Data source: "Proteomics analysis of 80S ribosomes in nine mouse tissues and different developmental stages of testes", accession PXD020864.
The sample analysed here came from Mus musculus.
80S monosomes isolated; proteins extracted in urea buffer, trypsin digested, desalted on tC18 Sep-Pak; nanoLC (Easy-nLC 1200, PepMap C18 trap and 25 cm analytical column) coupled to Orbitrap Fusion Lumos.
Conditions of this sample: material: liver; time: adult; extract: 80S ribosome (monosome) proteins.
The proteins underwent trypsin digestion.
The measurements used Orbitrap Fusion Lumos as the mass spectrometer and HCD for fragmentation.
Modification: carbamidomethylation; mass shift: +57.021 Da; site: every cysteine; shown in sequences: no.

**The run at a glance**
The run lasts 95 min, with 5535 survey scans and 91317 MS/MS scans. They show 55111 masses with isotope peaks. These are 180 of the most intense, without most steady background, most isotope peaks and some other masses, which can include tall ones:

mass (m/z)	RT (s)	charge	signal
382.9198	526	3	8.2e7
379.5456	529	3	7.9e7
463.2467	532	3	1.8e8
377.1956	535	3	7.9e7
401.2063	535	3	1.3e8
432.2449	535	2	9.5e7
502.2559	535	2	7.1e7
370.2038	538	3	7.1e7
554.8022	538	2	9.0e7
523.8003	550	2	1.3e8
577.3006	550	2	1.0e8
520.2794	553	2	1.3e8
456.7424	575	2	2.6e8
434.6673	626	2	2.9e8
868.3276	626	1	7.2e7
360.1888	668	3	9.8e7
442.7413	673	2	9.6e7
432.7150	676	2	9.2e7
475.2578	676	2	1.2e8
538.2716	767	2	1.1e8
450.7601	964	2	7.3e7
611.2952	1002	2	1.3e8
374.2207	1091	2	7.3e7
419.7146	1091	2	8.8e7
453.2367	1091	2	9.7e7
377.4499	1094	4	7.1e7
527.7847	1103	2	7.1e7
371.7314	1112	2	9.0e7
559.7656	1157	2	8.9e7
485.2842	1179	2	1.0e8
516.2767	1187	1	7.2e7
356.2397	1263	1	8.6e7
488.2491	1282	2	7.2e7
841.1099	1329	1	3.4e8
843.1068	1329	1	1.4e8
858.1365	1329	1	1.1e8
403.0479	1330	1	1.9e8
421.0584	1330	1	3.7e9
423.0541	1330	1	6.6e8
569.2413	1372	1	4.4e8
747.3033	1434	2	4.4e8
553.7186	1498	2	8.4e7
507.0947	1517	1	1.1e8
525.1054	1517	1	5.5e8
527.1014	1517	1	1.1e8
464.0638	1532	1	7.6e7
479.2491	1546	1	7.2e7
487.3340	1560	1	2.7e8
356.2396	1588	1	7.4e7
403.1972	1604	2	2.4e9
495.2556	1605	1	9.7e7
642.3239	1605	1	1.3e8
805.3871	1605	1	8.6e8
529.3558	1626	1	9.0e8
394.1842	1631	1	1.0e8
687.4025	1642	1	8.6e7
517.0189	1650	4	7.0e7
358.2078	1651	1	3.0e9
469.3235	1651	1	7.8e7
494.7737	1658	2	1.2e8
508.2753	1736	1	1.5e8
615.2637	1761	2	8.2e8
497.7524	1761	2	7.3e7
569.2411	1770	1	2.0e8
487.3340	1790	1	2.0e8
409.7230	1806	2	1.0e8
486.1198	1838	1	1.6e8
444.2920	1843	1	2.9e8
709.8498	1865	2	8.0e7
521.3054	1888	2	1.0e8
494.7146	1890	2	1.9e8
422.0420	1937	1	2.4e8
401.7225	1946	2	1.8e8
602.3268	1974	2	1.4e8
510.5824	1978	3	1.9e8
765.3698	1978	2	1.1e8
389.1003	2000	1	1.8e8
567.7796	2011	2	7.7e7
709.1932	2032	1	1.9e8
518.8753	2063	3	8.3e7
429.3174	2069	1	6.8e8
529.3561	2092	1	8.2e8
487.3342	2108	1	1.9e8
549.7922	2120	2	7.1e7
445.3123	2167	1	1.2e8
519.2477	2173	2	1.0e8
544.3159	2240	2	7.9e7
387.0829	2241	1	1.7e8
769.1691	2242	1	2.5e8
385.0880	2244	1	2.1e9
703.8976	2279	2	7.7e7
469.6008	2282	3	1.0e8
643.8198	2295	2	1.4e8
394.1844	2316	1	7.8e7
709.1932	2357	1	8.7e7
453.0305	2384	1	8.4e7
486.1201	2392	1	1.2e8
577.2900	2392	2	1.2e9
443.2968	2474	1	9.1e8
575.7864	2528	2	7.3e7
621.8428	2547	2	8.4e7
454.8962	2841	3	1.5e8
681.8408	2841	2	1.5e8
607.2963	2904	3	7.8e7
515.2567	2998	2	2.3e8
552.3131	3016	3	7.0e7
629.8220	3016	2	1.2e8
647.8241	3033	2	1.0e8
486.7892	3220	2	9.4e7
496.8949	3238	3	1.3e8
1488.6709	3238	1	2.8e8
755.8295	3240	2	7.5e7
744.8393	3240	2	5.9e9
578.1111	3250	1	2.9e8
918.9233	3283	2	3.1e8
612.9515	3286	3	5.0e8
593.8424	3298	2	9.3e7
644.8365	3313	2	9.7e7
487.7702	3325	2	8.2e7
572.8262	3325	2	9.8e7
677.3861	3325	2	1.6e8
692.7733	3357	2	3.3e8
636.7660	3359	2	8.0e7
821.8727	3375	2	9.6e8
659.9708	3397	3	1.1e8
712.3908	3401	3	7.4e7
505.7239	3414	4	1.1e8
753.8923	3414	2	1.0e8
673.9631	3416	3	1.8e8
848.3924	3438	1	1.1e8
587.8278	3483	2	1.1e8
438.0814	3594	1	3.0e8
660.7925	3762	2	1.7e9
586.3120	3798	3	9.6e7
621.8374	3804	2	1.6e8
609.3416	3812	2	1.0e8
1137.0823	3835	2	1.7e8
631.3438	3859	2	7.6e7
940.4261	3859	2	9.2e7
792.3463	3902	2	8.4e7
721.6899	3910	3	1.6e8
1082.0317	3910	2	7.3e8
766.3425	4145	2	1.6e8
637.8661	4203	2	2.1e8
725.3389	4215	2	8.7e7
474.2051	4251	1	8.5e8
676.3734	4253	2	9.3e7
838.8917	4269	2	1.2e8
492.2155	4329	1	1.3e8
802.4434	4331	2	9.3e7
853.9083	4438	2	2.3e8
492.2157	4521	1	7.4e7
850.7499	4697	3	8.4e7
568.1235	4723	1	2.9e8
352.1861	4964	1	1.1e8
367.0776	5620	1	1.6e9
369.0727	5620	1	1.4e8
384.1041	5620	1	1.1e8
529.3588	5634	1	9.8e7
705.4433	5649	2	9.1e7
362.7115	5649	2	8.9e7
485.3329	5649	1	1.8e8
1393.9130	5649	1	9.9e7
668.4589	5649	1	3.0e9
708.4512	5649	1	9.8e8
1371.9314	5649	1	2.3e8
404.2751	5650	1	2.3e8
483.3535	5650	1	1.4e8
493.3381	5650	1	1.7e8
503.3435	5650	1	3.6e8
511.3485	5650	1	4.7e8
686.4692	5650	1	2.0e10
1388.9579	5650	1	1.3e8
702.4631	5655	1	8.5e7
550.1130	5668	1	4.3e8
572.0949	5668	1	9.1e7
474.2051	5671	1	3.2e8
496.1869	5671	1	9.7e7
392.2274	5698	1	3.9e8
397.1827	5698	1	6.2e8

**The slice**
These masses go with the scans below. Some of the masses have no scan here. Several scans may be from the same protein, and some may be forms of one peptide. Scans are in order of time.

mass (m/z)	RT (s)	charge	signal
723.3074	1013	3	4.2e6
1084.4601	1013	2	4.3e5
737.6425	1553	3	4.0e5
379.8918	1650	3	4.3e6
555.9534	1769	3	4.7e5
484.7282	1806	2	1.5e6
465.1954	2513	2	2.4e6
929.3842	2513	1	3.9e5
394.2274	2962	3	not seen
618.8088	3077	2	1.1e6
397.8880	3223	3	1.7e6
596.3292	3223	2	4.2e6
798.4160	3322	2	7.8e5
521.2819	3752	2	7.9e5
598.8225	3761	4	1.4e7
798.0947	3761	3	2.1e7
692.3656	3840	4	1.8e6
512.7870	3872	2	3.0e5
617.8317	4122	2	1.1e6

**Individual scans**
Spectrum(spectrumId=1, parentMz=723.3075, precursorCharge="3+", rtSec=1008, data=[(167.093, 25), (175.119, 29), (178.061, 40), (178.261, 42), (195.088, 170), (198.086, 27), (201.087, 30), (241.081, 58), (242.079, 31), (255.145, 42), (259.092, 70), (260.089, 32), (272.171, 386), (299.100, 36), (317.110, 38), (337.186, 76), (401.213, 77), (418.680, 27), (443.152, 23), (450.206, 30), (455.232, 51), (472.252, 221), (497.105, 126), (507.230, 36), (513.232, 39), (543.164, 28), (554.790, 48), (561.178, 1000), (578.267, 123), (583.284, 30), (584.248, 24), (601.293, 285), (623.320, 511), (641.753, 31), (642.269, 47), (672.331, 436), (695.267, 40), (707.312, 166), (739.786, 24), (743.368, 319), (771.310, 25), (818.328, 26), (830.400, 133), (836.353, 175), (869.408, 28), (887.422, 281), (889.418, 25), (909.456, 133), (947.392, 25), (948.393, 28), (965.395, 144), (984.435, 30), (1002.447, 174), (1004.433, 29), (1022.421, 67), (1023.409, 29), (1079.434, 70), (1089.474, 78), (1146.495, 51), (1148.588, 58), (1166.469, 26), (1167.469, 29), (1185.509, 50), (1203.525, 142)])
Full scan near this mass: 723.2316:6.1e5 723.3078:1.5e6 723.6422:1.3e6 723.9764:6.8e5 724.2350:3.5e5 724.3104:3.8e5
Best hit: GHPSAGAEEEGGSDGSAAEAEPR
Posterior probability: 99%
Peak annotations: a2 (167.09), y1 (175.12), b2 (195.09), int. AE (201.09), int. EE-H2O (241.08), int. GSD-H2O (242.08), y2-NH3 (255.15), int. EE (259.09), int. GSD (260.09), y2 (272.17), int. GGSD (317.11), y3 (401.21), b9 2+ (418.68), b5 (450.21), y4 (472.25), b6 (507.23), int. PSAGAE (513.23), b7 (578.27), y5-H2O (583.28), y5 (601.29), y6 (672.33), b8 (707.31), b17-H2O 2+ (739.79), y7 (743.37), y8 (830.40), b9 (836.35), y9-H2O (869.41), y9 (887.42), b10-H2O (947.39), b10-H2O 13C (948.39), b10 (965.40), y10-H2O (984.44), y10 (1002.45), b11 (1022.42), b12 (1079.43), y11 (1089.47), y12 (1146.50), b13 (1166.47), b13 13C (1167.47), y13-H2O (1185.51), y13 (1203.53)

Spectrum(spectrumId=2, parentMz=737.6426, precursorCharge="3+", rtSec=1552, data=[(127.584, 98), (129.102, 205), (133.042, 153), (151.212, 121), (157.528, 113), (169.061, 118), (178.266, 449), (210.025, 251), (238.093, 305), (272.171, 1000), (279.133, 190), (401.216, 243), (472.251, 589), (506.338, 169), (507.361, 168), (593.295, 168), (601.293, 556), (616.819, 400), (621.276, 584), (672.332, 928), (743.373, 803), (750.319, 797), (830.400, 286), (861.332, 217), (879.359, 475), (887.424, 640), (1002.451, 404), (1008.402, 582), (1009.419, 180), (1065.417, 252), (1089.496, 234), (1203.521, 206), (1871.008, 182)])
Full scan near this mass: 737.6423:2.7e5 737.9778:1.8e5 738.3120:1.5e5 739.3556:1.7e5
Relative to scan 1, this peptide measures about 43.01 Da heavier. The peaks in common include that scan's y5, y6, y7, y8, y9, y10, y11 and y13. Moved by the same mass: scan 1's b2 to 238.09, b7 to 621.28, b8 to 750.32, b9 to 879.36, b10 to 1008.40.
Best hit: (+43.01)-GHPSAGAEEEGGSDGSAAEAEPR
Posterior probability: 90%
Peak annotations: b2 (238.09), y2 (272.17), y3 (401.22), y4 (472.25), y5 (601.29), b7 (621.28), y6 (672.33), y7 (743.37), b8 (750.32), y8 (830.40), b9 (879.36), y9 (887.42), y10 (1002.45), b10 (1008.40), b11 (1065.42), y11 (1089.50), y13 (1203.52)

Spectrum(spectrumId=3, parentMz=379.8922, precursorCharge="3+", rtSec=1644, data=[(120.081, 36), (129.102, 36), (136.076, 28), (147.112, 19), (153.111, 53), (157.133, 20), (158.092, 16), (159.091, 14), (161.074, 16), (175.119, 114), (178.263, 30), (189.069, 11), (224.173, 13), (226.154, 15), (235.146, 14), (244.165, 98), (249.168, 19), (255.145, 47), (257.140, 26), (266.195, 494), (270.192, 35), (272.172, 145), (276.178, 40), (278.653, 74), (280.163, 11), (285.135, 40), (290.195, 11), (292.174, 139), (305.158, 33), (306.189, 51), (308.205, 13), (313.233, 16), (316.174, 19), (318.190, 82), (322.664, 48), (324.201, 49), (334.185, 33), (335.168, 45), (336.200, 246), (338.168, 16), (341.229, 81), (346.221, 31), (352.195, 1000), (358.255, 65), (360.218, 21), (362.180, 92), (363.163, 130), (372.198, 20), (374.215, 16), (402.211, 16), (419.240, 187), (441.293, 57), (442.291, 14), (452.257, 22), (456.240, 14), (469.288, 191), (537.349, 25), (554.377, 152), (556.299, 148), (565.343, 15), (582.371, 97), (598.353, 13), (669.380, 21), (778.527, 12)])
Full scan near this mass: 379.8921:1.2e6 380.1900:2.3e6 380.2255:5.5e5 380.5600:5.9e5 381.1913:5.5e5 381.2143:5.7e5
Best hit: RLAQIHFPR
Posterior probability: 99%
Peak annotations: imm. F (120.08), y1-NH3 (158.09), y1 (175.12), b4 2+ (235.15), y2-NH3 (255.15), b2 (270.19), y2 (272.17), y4 2+ (278.65), a3 (313.23), b3-NH3 (324.20), b3 (341.23), b6 2+ (360.22), precursor-NH3 3+ (374.22), y3-NH3 (402.21), y3 (419.24), a4 (441.29), b4-NH3 (452.26), b4 (469.29), a5 (554.38), y4 (556.30), b5-NH3 (565.34), b5 (582.37), y5 (669.38)

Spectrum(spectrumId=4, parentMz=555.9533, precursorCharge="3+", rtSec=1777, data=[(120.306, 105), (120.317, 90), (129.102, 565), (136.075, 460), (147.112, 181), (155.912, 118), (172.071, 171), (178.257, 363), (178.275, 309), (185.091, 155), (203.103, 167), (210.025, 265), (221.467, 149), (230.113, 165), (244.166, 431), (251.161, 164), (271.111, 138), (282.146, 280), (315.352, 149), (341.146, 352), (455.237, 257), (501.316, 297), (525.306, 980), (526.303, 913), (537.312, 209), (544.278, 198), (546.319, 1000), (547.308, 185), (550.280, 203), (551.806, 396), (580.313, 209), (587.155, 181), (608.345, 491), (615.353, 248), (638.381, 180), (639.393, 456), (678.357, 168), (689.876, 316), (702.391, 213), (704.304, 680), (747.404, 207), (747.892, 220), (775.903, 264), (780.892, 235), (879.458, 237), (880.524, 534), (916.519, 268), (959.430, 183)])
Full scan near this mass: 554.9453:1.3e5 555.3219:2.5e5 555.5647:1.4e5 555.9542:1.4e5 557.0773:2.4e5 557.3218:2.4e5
Best hit: NGDYLCVKVDRTPK picked at isotope +1
Posterior probability: 99%
Peak annotations: y1-H2O (129.10), imm. Y (136.08), y1 (147.11), b2 (172.07), y2 (244.17), y4 2+ (251.16), y4 (501.32), y9 2+ (551.81), y10 2+ (608.35), y11 2+ (689.88), y12 2+ (747.40), y13 2+ (775.90)

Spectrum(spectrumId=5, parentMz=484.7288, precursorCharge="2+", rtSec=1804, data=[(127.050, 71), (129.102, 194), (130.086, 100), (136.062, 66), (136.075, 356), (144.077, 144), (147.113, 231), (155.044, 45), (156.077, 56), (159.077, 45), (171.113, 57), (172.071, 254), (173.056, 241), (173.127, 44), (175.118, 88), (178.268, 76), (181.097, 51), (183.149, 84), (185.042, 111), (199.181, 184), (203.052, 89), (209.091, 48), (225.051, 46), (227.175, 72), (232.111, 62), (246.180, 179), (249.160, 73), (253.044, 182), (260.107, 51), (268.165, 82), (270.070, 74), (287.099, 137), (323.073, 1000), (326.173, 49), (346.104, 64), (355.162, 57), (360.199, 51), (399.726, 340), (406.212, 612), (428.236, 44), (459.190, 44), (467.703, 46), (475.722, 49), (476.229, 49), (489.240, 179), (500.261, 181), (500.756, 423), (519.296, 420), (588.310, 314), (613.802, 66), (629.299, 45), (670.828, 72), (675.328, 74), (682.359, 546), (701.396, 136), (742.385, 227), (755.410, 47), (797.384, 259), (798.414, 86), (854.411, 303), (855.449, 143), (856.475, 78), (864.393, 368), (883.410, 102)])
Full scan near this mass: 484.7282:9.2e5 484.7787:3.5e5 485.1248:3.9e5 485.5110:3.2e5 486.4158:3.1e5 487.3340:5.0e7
Best hit: NGDYLCVK
Posterior probability: 99%
Peak annotations: y1-H2O (129.10), y1-NH3 (130.09), imm. Y (136.08), a2 (144.08), y1 (147.11), b2-NH3 (155.04), b2 (172.07), y2 (246.18), b3-NH3 (270.07), b3 (287.10), y3 (406.21), precursor-H2O 2+ (475.72), y4 (519.30), y5 (682.36), y6 (797.38), y7 (854.41)

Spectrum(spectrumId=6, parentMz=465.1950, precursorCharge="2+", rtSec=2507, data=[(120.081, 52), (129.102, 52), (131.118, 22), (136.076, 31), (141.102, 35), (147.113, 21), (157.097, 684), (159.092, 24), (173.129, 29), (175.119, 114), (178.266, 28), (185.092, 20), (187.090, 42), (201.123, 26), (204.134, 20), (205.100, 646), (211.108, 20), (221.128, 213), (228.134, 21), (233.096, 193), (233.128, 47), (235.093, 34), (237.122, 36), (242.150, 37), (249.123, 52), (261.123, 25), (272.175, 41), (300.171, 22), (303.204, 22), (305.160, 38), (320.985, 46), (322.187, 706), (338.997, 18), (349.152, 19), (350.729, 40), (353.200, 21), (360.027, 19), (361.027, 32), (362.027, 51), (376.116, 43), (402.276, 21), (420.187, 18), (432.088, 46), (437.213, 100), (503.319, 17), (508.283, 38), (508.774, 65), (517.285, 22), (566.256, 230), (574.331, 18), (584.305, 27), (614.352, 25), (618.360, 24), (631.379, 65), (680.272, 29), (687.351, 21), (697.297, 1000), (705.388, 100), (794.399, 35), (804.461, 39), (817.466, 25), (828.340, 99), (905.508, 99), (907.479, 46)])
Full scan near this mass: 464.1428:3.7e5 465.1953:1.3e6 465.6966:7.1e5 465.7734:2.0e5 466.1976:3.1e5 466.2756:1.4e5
Best hit: TMMEDFR
Posterior probability: 99%
Peak annotations: imm. F (120.08), y1 (175.12), a2 (205.10), b2 (233.10), y2-NH3 (305.16), y2 (322.19), y5 2+ (349.15), int. MED (376.12), y3-NH3 (420.19), y3 (437.21), y4 (566.26), y5-NH3 (680.27), y5 (697.30), y6 (828.34)

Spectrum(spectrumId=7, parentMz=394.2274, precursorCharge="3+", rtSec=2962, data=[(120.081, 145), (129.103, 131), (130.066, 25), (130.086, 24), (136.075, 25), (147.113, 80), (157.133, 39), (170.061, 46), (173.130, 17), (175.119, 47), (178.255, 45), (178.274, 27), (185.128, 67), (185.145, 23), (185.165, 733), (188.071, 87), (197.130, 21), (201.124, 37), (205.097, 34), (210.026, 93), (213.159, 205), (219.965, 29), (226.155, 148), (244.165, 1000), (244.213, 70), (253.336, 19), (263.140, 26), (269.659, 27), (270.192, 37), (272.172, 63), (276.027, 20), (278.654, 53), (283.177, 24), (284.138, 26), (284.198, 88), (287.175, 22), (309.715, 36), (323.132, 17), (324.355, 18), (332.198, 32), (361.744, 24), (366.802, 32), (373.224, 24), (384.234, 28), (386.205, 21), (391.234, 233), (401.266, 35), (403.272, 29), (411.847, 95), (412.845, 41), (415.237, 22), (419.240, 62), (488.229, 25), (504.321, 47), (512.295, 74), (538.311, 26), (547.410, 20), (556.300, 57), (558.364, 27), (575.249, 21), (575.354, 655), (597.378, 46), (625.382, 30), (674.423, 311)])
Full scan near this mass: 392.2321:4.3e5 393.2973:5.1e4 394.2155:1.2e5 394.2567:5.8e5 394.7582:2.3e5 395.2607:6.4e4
Best hit: none found

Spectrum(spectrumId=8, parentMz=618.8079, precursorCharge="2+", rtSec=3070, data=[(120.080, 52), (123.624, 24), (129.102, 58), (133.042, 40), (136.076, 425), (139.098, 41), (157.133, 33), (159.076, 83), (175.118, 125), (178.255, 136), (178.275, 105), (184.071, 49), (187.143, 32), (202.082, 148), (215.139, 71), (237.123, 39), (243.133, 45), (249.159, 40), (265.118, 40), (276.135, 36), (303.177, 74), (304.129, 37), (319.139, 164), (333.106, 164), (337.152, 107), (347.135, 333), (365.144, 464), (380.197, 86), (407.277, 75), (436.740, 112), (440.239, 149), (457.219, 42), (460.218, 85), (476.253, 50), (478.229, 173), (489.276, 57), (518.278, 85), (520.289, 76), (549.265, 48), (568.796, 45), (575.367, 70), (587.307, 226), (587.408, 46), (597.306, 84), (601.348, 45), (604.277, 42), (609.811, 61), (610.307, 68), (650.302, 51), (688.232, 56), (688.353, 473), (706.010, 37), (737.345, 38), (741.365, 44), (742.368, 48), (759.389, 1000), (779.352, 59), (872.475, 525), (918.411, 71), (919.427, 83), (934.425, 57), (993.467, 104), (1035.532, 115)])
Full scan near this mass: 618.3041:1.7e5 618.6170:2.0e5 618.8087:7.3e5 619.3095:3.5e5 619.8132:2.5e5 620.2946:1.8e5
Best hit: (+43.01)-GTYLATFHQR
Posterior probability: 90%
Peak annotations: imm. F (120.08), imm. Y (136.08), y1 (175.12), b2-H2O (184.07), b2 (202.08), int. TY-CO (237.12), int. TY (265.12), y2 (303.18), a3 (337.15), b3-H2O (347.14), b3 (365.14), y6 2+ (380.20), y7 2+ (436.74), y3 (440.24), int. ATFH (457.22), b4-H2O (460.22), b4 (478.23), y8 2+ (518.28), b5 (549.27), y9 2+ (568.80), y4 (587.31), precursor-H2O 2+ (609.81), y5 (688.35), y6-NH3 (742.37), y6 (759.39), y7 (872.48), y8 (1035.53)

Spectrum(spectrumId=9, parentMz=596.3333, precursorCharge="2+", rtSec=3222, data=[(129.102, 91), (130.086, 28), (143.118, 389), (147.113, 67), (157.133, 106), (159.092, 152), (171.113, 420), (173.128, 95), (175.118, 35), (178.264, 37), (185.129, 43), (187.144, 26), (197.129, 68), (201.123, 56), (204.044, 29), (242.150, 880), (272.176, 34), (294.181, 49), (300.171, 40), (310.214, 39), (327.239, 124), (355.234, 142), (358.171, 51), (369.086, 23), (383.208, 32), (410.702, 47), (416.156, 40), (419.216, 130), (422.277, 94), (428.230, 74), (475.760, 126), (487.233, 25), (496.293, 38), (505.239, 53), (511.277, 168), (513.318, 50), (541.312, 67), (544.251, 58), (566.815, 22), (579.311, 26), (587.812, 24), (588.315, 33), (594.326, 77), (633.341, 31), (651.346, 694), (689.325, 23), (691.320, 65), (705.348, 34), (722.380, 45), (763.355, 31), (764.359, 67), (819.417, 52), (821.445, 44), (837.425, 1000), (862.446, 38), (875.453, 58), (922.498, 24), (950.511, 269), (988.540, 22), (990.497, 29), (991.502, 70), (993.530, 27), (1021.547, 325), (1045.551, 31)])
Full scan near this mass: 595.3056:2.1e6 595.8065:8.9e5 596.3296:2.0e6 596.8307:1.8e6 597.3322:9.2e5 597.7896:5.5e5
Best hit: GIALWGGDKFK
Posterior probability: 90%
Peak annotations: y1-H2O (129.10), y1-NH3 (130.09), a2 (143.12), y1 (147.11), int. IA-CO (157.13), imm. W (159.09), b2 (171.11), int. IA (185.13), b3 (242.15), int. LW-CO (272.18), y2 (294.18), int. LW (300.17), a4 (327.24), b4 (355.23), int. GGDK (358.17), y7-NH3 2+ (410.70), int. WGGD (416.16), y7 2+ (419.22), y3 (422.28), int. ALWG (428.23), y8 2+ (475.76), y9 2+ (511.28), a5 (513.32), b5 (541.31), precursor-NH3 2+ (587.81), precursor-NH3 2+ 13C (588.32), y5 (594.33), y6-H2O (633.34), y6 (651.35), y7-H2O (819.42), y7 (837.43), y8 (950.51), y9 (1021.55), b10 (1045.55)

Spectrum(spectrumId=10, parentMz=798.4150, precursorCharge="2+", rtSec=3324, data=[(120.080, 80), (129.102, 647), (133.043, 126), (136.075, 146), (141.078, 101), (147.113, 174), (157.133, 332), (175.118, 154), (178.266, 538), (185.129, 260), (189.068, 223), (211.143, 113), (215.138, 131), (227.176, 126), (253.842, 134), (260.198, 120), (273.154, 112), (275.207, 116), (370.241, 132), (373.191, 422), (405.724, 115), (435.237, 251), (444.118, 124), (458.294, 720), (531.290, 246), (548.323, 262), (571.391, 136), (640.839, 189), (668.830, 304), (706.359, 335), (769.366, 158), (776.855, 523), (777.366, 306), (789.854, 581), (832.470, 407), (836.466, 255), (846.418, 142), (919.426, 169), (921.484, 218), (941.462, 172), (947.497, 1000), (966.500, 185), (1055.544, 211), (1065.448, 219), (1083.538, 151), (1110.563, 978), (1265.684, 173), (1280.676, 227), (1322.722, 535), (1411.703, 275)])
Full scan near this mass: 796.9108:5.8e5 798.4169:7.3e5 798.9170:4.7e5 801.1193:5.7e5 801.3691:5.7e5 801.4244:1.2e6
Best hit: ALMGLYN(+0.98)GQVLCKK
Posterior probability: 99%
Peak annotations: y1-H2O (129.10), imm. C(cam) (133.04), imm. Y (136.08), y1 (147.11), a2 (157.13), b2 (185.13), int. MG (189.07), y2 (275.21), b4 (373.19), y3 (435.24), y4-NH3 (531.29), y4 (548.32), y11 2+ (640.84), y12 2+ (706.36), y7 (832.47), y8 (947.50), y9 (1110.56), y11 (1280.68), y12 (1411.70)

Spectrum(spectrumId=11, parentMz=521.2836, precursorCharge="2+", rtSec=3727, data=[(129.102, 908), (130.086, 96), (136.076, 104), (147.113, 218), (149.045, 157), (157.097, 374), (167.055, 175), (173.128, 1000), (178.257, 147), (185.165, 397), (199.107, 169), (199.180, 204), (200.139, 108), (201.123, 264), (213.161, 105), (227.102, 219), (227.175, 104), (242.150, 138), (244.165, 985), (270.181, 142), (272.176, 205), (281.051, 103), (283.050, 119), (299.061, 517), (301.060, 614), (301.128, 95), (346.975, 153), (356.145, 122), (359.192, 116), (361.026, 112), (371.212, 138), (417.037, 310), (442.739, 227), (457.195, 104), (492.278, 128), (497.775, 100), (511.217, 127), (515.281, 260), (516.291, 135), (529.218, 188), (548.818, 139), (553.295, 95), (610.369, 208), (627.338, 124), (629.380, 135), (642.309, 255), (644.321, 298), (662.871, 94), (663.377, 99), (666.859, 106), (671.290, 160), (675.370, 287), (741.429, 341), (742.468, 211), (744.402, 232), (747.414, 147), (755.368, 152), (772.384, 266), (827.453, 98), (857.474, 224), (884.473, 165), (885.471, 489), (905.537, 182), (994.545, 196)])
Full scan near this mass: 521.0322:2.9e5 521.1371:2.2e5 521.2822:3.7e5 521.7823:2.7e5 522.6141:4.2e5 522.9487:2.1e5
Best hit: (+43.01)-ILQEGVDPK
Posterior probability: 90%
Peak annotations: a1 (129.10), y1-NH3 (130.09), y1 (147.11), b1 (157.10), y2 (244.17), b2 (270.18), y3 (359.19), y5 (515.28), y6 (644.32), y7 (772.38), y8 (885.47)

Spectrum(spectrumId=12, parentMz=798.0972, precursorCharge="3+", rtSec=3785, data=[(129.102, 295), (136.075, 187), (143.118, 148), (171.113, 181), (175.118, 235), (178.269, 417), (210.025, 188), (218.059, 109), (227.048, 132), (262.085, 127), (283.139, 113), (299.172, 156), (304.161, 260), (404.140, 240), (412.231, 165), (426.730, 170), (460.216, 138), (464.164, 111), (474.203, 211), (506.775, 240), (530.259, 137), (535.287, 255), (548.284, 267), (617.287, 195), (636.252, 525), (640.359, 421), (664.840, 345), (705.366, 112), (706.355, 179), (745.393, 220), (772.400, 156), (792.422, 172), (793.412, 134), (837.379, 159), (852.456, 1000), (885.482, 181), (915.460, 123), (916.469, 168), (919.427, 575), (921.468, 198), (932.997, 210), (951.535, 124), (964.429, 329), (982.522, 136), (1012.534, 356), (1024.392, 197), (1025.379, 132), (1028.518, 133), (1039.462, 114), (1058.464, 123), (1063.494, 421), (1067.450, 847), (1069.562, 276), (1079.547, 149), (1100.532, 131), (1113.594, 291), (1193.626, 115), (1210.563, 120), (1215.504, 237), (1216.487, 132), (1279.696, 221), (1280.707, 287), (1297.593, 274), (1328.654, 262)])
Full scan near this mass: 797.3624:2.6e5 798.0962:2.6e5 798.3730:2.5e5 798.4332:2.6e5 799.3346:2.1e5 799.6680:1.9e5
Best hit: KMGLVDQLVEPLGPGIKSPEER
Posterior probability: 90%
Peak annotations: y1 (175.12), y2 (304.16), b4-H2O (412.23), y9 2+ (506.78), y4 (530.26), y10 2+ (535.29), y5 (617.29), y12 2+ (640.36), y6 (745.39), b7 (772.40), precursor-NH3 3+ (792.42), b8 (885.48), y9 (1012.53), y10 (1069.56), b10 (1113.59), b11-NH3 (1193.63), y12 (1279.70), y12 13C (1280.71)

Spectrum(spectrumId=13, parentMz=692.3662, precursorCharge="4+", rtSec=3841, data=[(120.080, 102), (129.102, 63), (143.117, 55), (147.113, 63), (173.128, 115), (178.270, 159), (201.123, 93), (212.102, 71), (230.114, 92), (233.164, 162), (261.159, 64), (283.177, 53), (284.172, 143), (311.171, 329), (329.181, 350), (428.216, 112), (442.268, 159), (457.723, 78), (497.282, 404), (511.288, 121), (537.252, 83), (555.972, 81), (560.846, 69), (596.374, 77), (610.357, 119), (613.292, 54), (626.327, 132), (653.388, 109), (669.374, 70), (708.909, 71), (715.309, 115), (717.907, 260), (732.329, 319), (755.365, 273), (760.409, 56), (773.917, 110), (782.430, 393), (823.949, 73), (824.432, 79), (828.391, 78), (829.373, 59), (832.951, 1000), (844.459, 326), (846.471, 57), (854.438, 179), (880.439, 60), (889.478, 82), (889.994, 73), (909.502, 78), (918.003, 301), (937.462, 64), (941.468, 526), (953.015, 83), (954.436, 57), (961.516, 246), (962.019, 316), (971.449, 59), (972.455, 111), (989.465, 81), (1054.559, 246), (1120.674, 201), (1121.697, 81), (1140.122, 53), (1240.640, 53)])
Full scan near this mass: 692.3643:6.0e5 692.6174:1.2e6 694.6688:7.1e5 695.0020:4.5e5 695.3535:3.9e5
Best hit: IFNNGADLSGITEENAPLKLSQAVHK
Posterior probability: 99%
Peak annotations: imm. F (120.08), y1-H2O (129.10), y1 (147.11), int. LS-CO (173.13), int. LS (201.12), a2 (233.16), b2 (261.16), y2 (284.17), int. LSQ-H2O (311.17), int. LSQ (329.18), y10 2+ (560.85), y11 2+ (596.37), y12 2+ (653.39), y6 (669.37), y13-H2O 2+ (708.91), b7-NH3 (715.31), y13 2+ (717.91), b7 (732.33), y14-NH3 2+ (773.92), y14 2+ (782.43), y15-H2O 2+ (823.95), y15-NH3 2+ (824.43), b8-NH3 (828.39), y15 2+ (832.95), y16 2+ (889.48), y17-NH3 2+ (909.50), y17 2+ (918.00), y18-NH3 2+ (953.02), y18 2+ (961.52), y18 2+ 13C (962.02), b10-H2O (971.45), b10-NH3 (972.46), b10 (989.47), y10 (1120.67)

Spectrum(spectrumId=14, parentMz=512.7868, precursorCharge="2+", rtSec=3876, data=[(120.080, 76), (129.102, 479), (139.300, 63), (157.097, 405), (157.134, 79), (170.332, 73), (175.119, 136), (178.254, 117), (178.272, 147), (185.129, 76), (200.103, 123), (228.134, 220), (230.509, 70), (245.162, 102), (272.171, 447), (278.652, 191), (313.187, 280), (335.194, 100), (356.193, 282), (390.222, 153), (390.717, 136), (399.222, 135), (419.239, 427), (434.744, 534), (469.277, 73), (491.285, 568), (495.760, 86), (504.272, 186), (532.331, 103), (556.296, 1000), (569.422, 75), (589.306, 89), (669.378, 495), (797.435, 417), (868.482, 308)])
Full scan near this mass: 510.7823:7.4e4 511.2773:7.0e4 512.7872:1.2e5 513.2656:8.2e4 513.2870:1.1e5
Compared with scan 3, this peptide measures about 113.10 Da lighter. Shared peaks include scan 3's y1, y2, y3, y4, y4 2+ and y5. Shifted by that mass: that scan's b2 to 157.10 (b1 here), b3 to 228.13 (b2 here), b4 to 356.19 (b3 here), b5 to 469.28 (b4 here).
Best hit: (+43.01)-LAQIHFPR
Posterior probability: 90%
Peak annotations: imm. F (120.08), a1 (129.10), b1 (157.10), y1 (175.12), int. AQ (200.10), b2 (228.13), y2 (272.17), y4 2+ (278.65), int. AQI (313.19), y5 2+ (335.19), b3 (356.19), y6-NH3 2+ (390.72), y6 2+ (399.22), y3 (419.24), y7 2+ (434.74), b4 (469.28), precursor-NH3 2+ (504.27), y4 (556.30), b5-NH3 (589.31), y5 (669.38), y6 (797.44), y7 (868.48)

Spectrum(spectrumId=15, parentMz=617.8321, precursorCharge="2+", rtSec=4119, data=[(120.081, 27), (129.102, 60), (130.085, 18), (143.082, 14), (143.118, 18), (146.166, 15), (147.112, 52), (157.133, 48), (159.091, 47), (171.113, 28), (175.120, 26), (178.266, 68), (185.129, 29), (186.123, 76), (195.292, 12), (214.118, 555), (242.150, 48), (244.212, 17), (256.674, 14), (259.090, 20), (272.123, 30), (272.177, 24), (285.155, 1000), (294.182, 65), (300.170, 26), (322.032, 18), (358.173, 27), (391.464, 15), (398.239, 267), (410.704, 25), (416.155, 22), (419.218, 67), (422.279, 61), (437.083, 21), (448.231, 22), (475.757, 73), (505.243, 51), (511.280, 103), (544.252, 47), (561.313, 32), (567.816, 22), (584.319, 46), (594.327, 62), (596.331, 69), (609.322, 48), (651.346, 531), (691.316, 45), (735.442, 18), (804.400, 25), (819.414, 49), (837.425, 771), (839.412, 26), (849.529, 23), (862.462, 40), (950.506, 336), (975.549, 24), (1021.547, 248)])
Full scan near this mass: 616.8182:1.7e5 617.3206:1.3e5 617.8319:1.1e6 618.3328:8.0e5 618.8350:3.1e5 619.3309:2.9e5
Compared with scan 9, the neutral mass is about 43.00 Da heavier. Recurring here: that scan's y5, y6, y7, y7 2+, y8, y8 2+, y9 and y9 2+. Moved by the same mass: scan 9's b3 to 285.16, b4 to 398.24, b5 to 584.32.
Best hit: (+43.01)-GIALWGGDKFK
Posterior probability: 85%
Peak annotations: imm. F (120.08), y1-H2O (129.10), y1-NH3 (130.09), y1 (147.11), int. IA-CO (157.13), imm. W (159.09), int. IA (185.13), a2 (186.12), b2 (214.12), int. LW-CO (272.18), b3 (285.16), y2 (294.18), int. LW (300.17), int. GGDK (358.17), b4 (398.24), y7-NH3 2+ (410.70), int. WGGD (416.16), y7 2+ (419.22), y3 (422.28), y8 2+ (475.76), y9 2+ (511.28), y10 2+ (567.82), b5 (584.32), y5 (594.33), precursor-NH3 2+ (609.32), y6 (651.35), y7-H2O (819.41), y7 (837.43), y8 (950.51), y9 (1021.55)

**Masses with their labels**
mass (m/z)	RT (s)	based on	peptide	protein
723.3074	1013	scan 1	GHPSAGAEEEGGSDGSAAEAEPR	Eif3b
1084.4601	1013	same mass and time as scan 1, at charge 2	GHPSAGAEEEGGSDGSAAEAEPR	Eif3b
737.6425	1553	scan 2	(+43.01)-GHPSAGAEEEGGSDGSAAEAEPR	Eif3b
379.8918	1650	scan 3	RLAQIHFPR	Serpina1a (or a close relative)
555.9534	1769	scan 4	NGDYLCVKVDRTPK picked at isotope +1	Eif3b
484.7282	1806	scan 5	NGDYLCVK	Eif3b
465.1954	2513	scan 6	TMMEDFR	Eif3b
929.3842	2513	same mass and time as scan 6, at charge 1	TMMEDFR	Eif3b
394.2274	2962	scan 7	unknown	-
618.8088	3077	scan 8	(+43.01)-GTYLATFHQR	Eif3b
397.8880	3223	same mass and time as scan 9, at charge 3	GIALWGGDKFK	Eif3b
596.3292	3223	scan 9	GIALWGGDKFK	Eif3b
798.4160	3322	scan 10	ALMGLYN(+0.98)GQVLCKK	Hadha
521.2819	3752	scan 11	(+43.01)-ILQEGVDPK	Hadha
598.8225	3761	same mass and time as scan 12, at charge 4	KMGLVDQLVEPLGPGIKSPEER	Hadha
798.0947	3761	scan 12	KMGLVDQLVEPLGPGIKSPEER	Hadha
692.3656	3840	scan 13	IFNNGADLSGITEENAPLKLSQAVHK	Serpina1a (or a close relative)
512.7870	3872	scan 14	(+43.01)-LAQIHFPR	Serpina1a (or a close relative)
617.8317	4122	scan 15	(+43.01)-GIALWGGDKFK	Eif3b

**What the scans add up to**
- Scans 1, 2, 4, 5, 6, 8, 9 and 15: 6 peptides of Eukaryotic translation initiation factor 3 subunit B (Eif3b, Q8JZQ9). These scans cover residues 108-130, 335-355, 511-524 and 741-747 of its 803 residues.
- Scans 3, 13 and 14: 3 peptides of Alpha-1-antitrypsin 1-1 (Serpina1a, P07758). These scans cover residues 300-308 and 329-354 of its 413 residues. Each could also come from a close relative.
- Scans 10, 11 and 12: 3 peptides of Trifunctional enzyme subunit alpha, mitochondrial (Hadha, Q8BMS1). These scans cover residues 214-235, 338-351 and 561-569 of its 763 residues.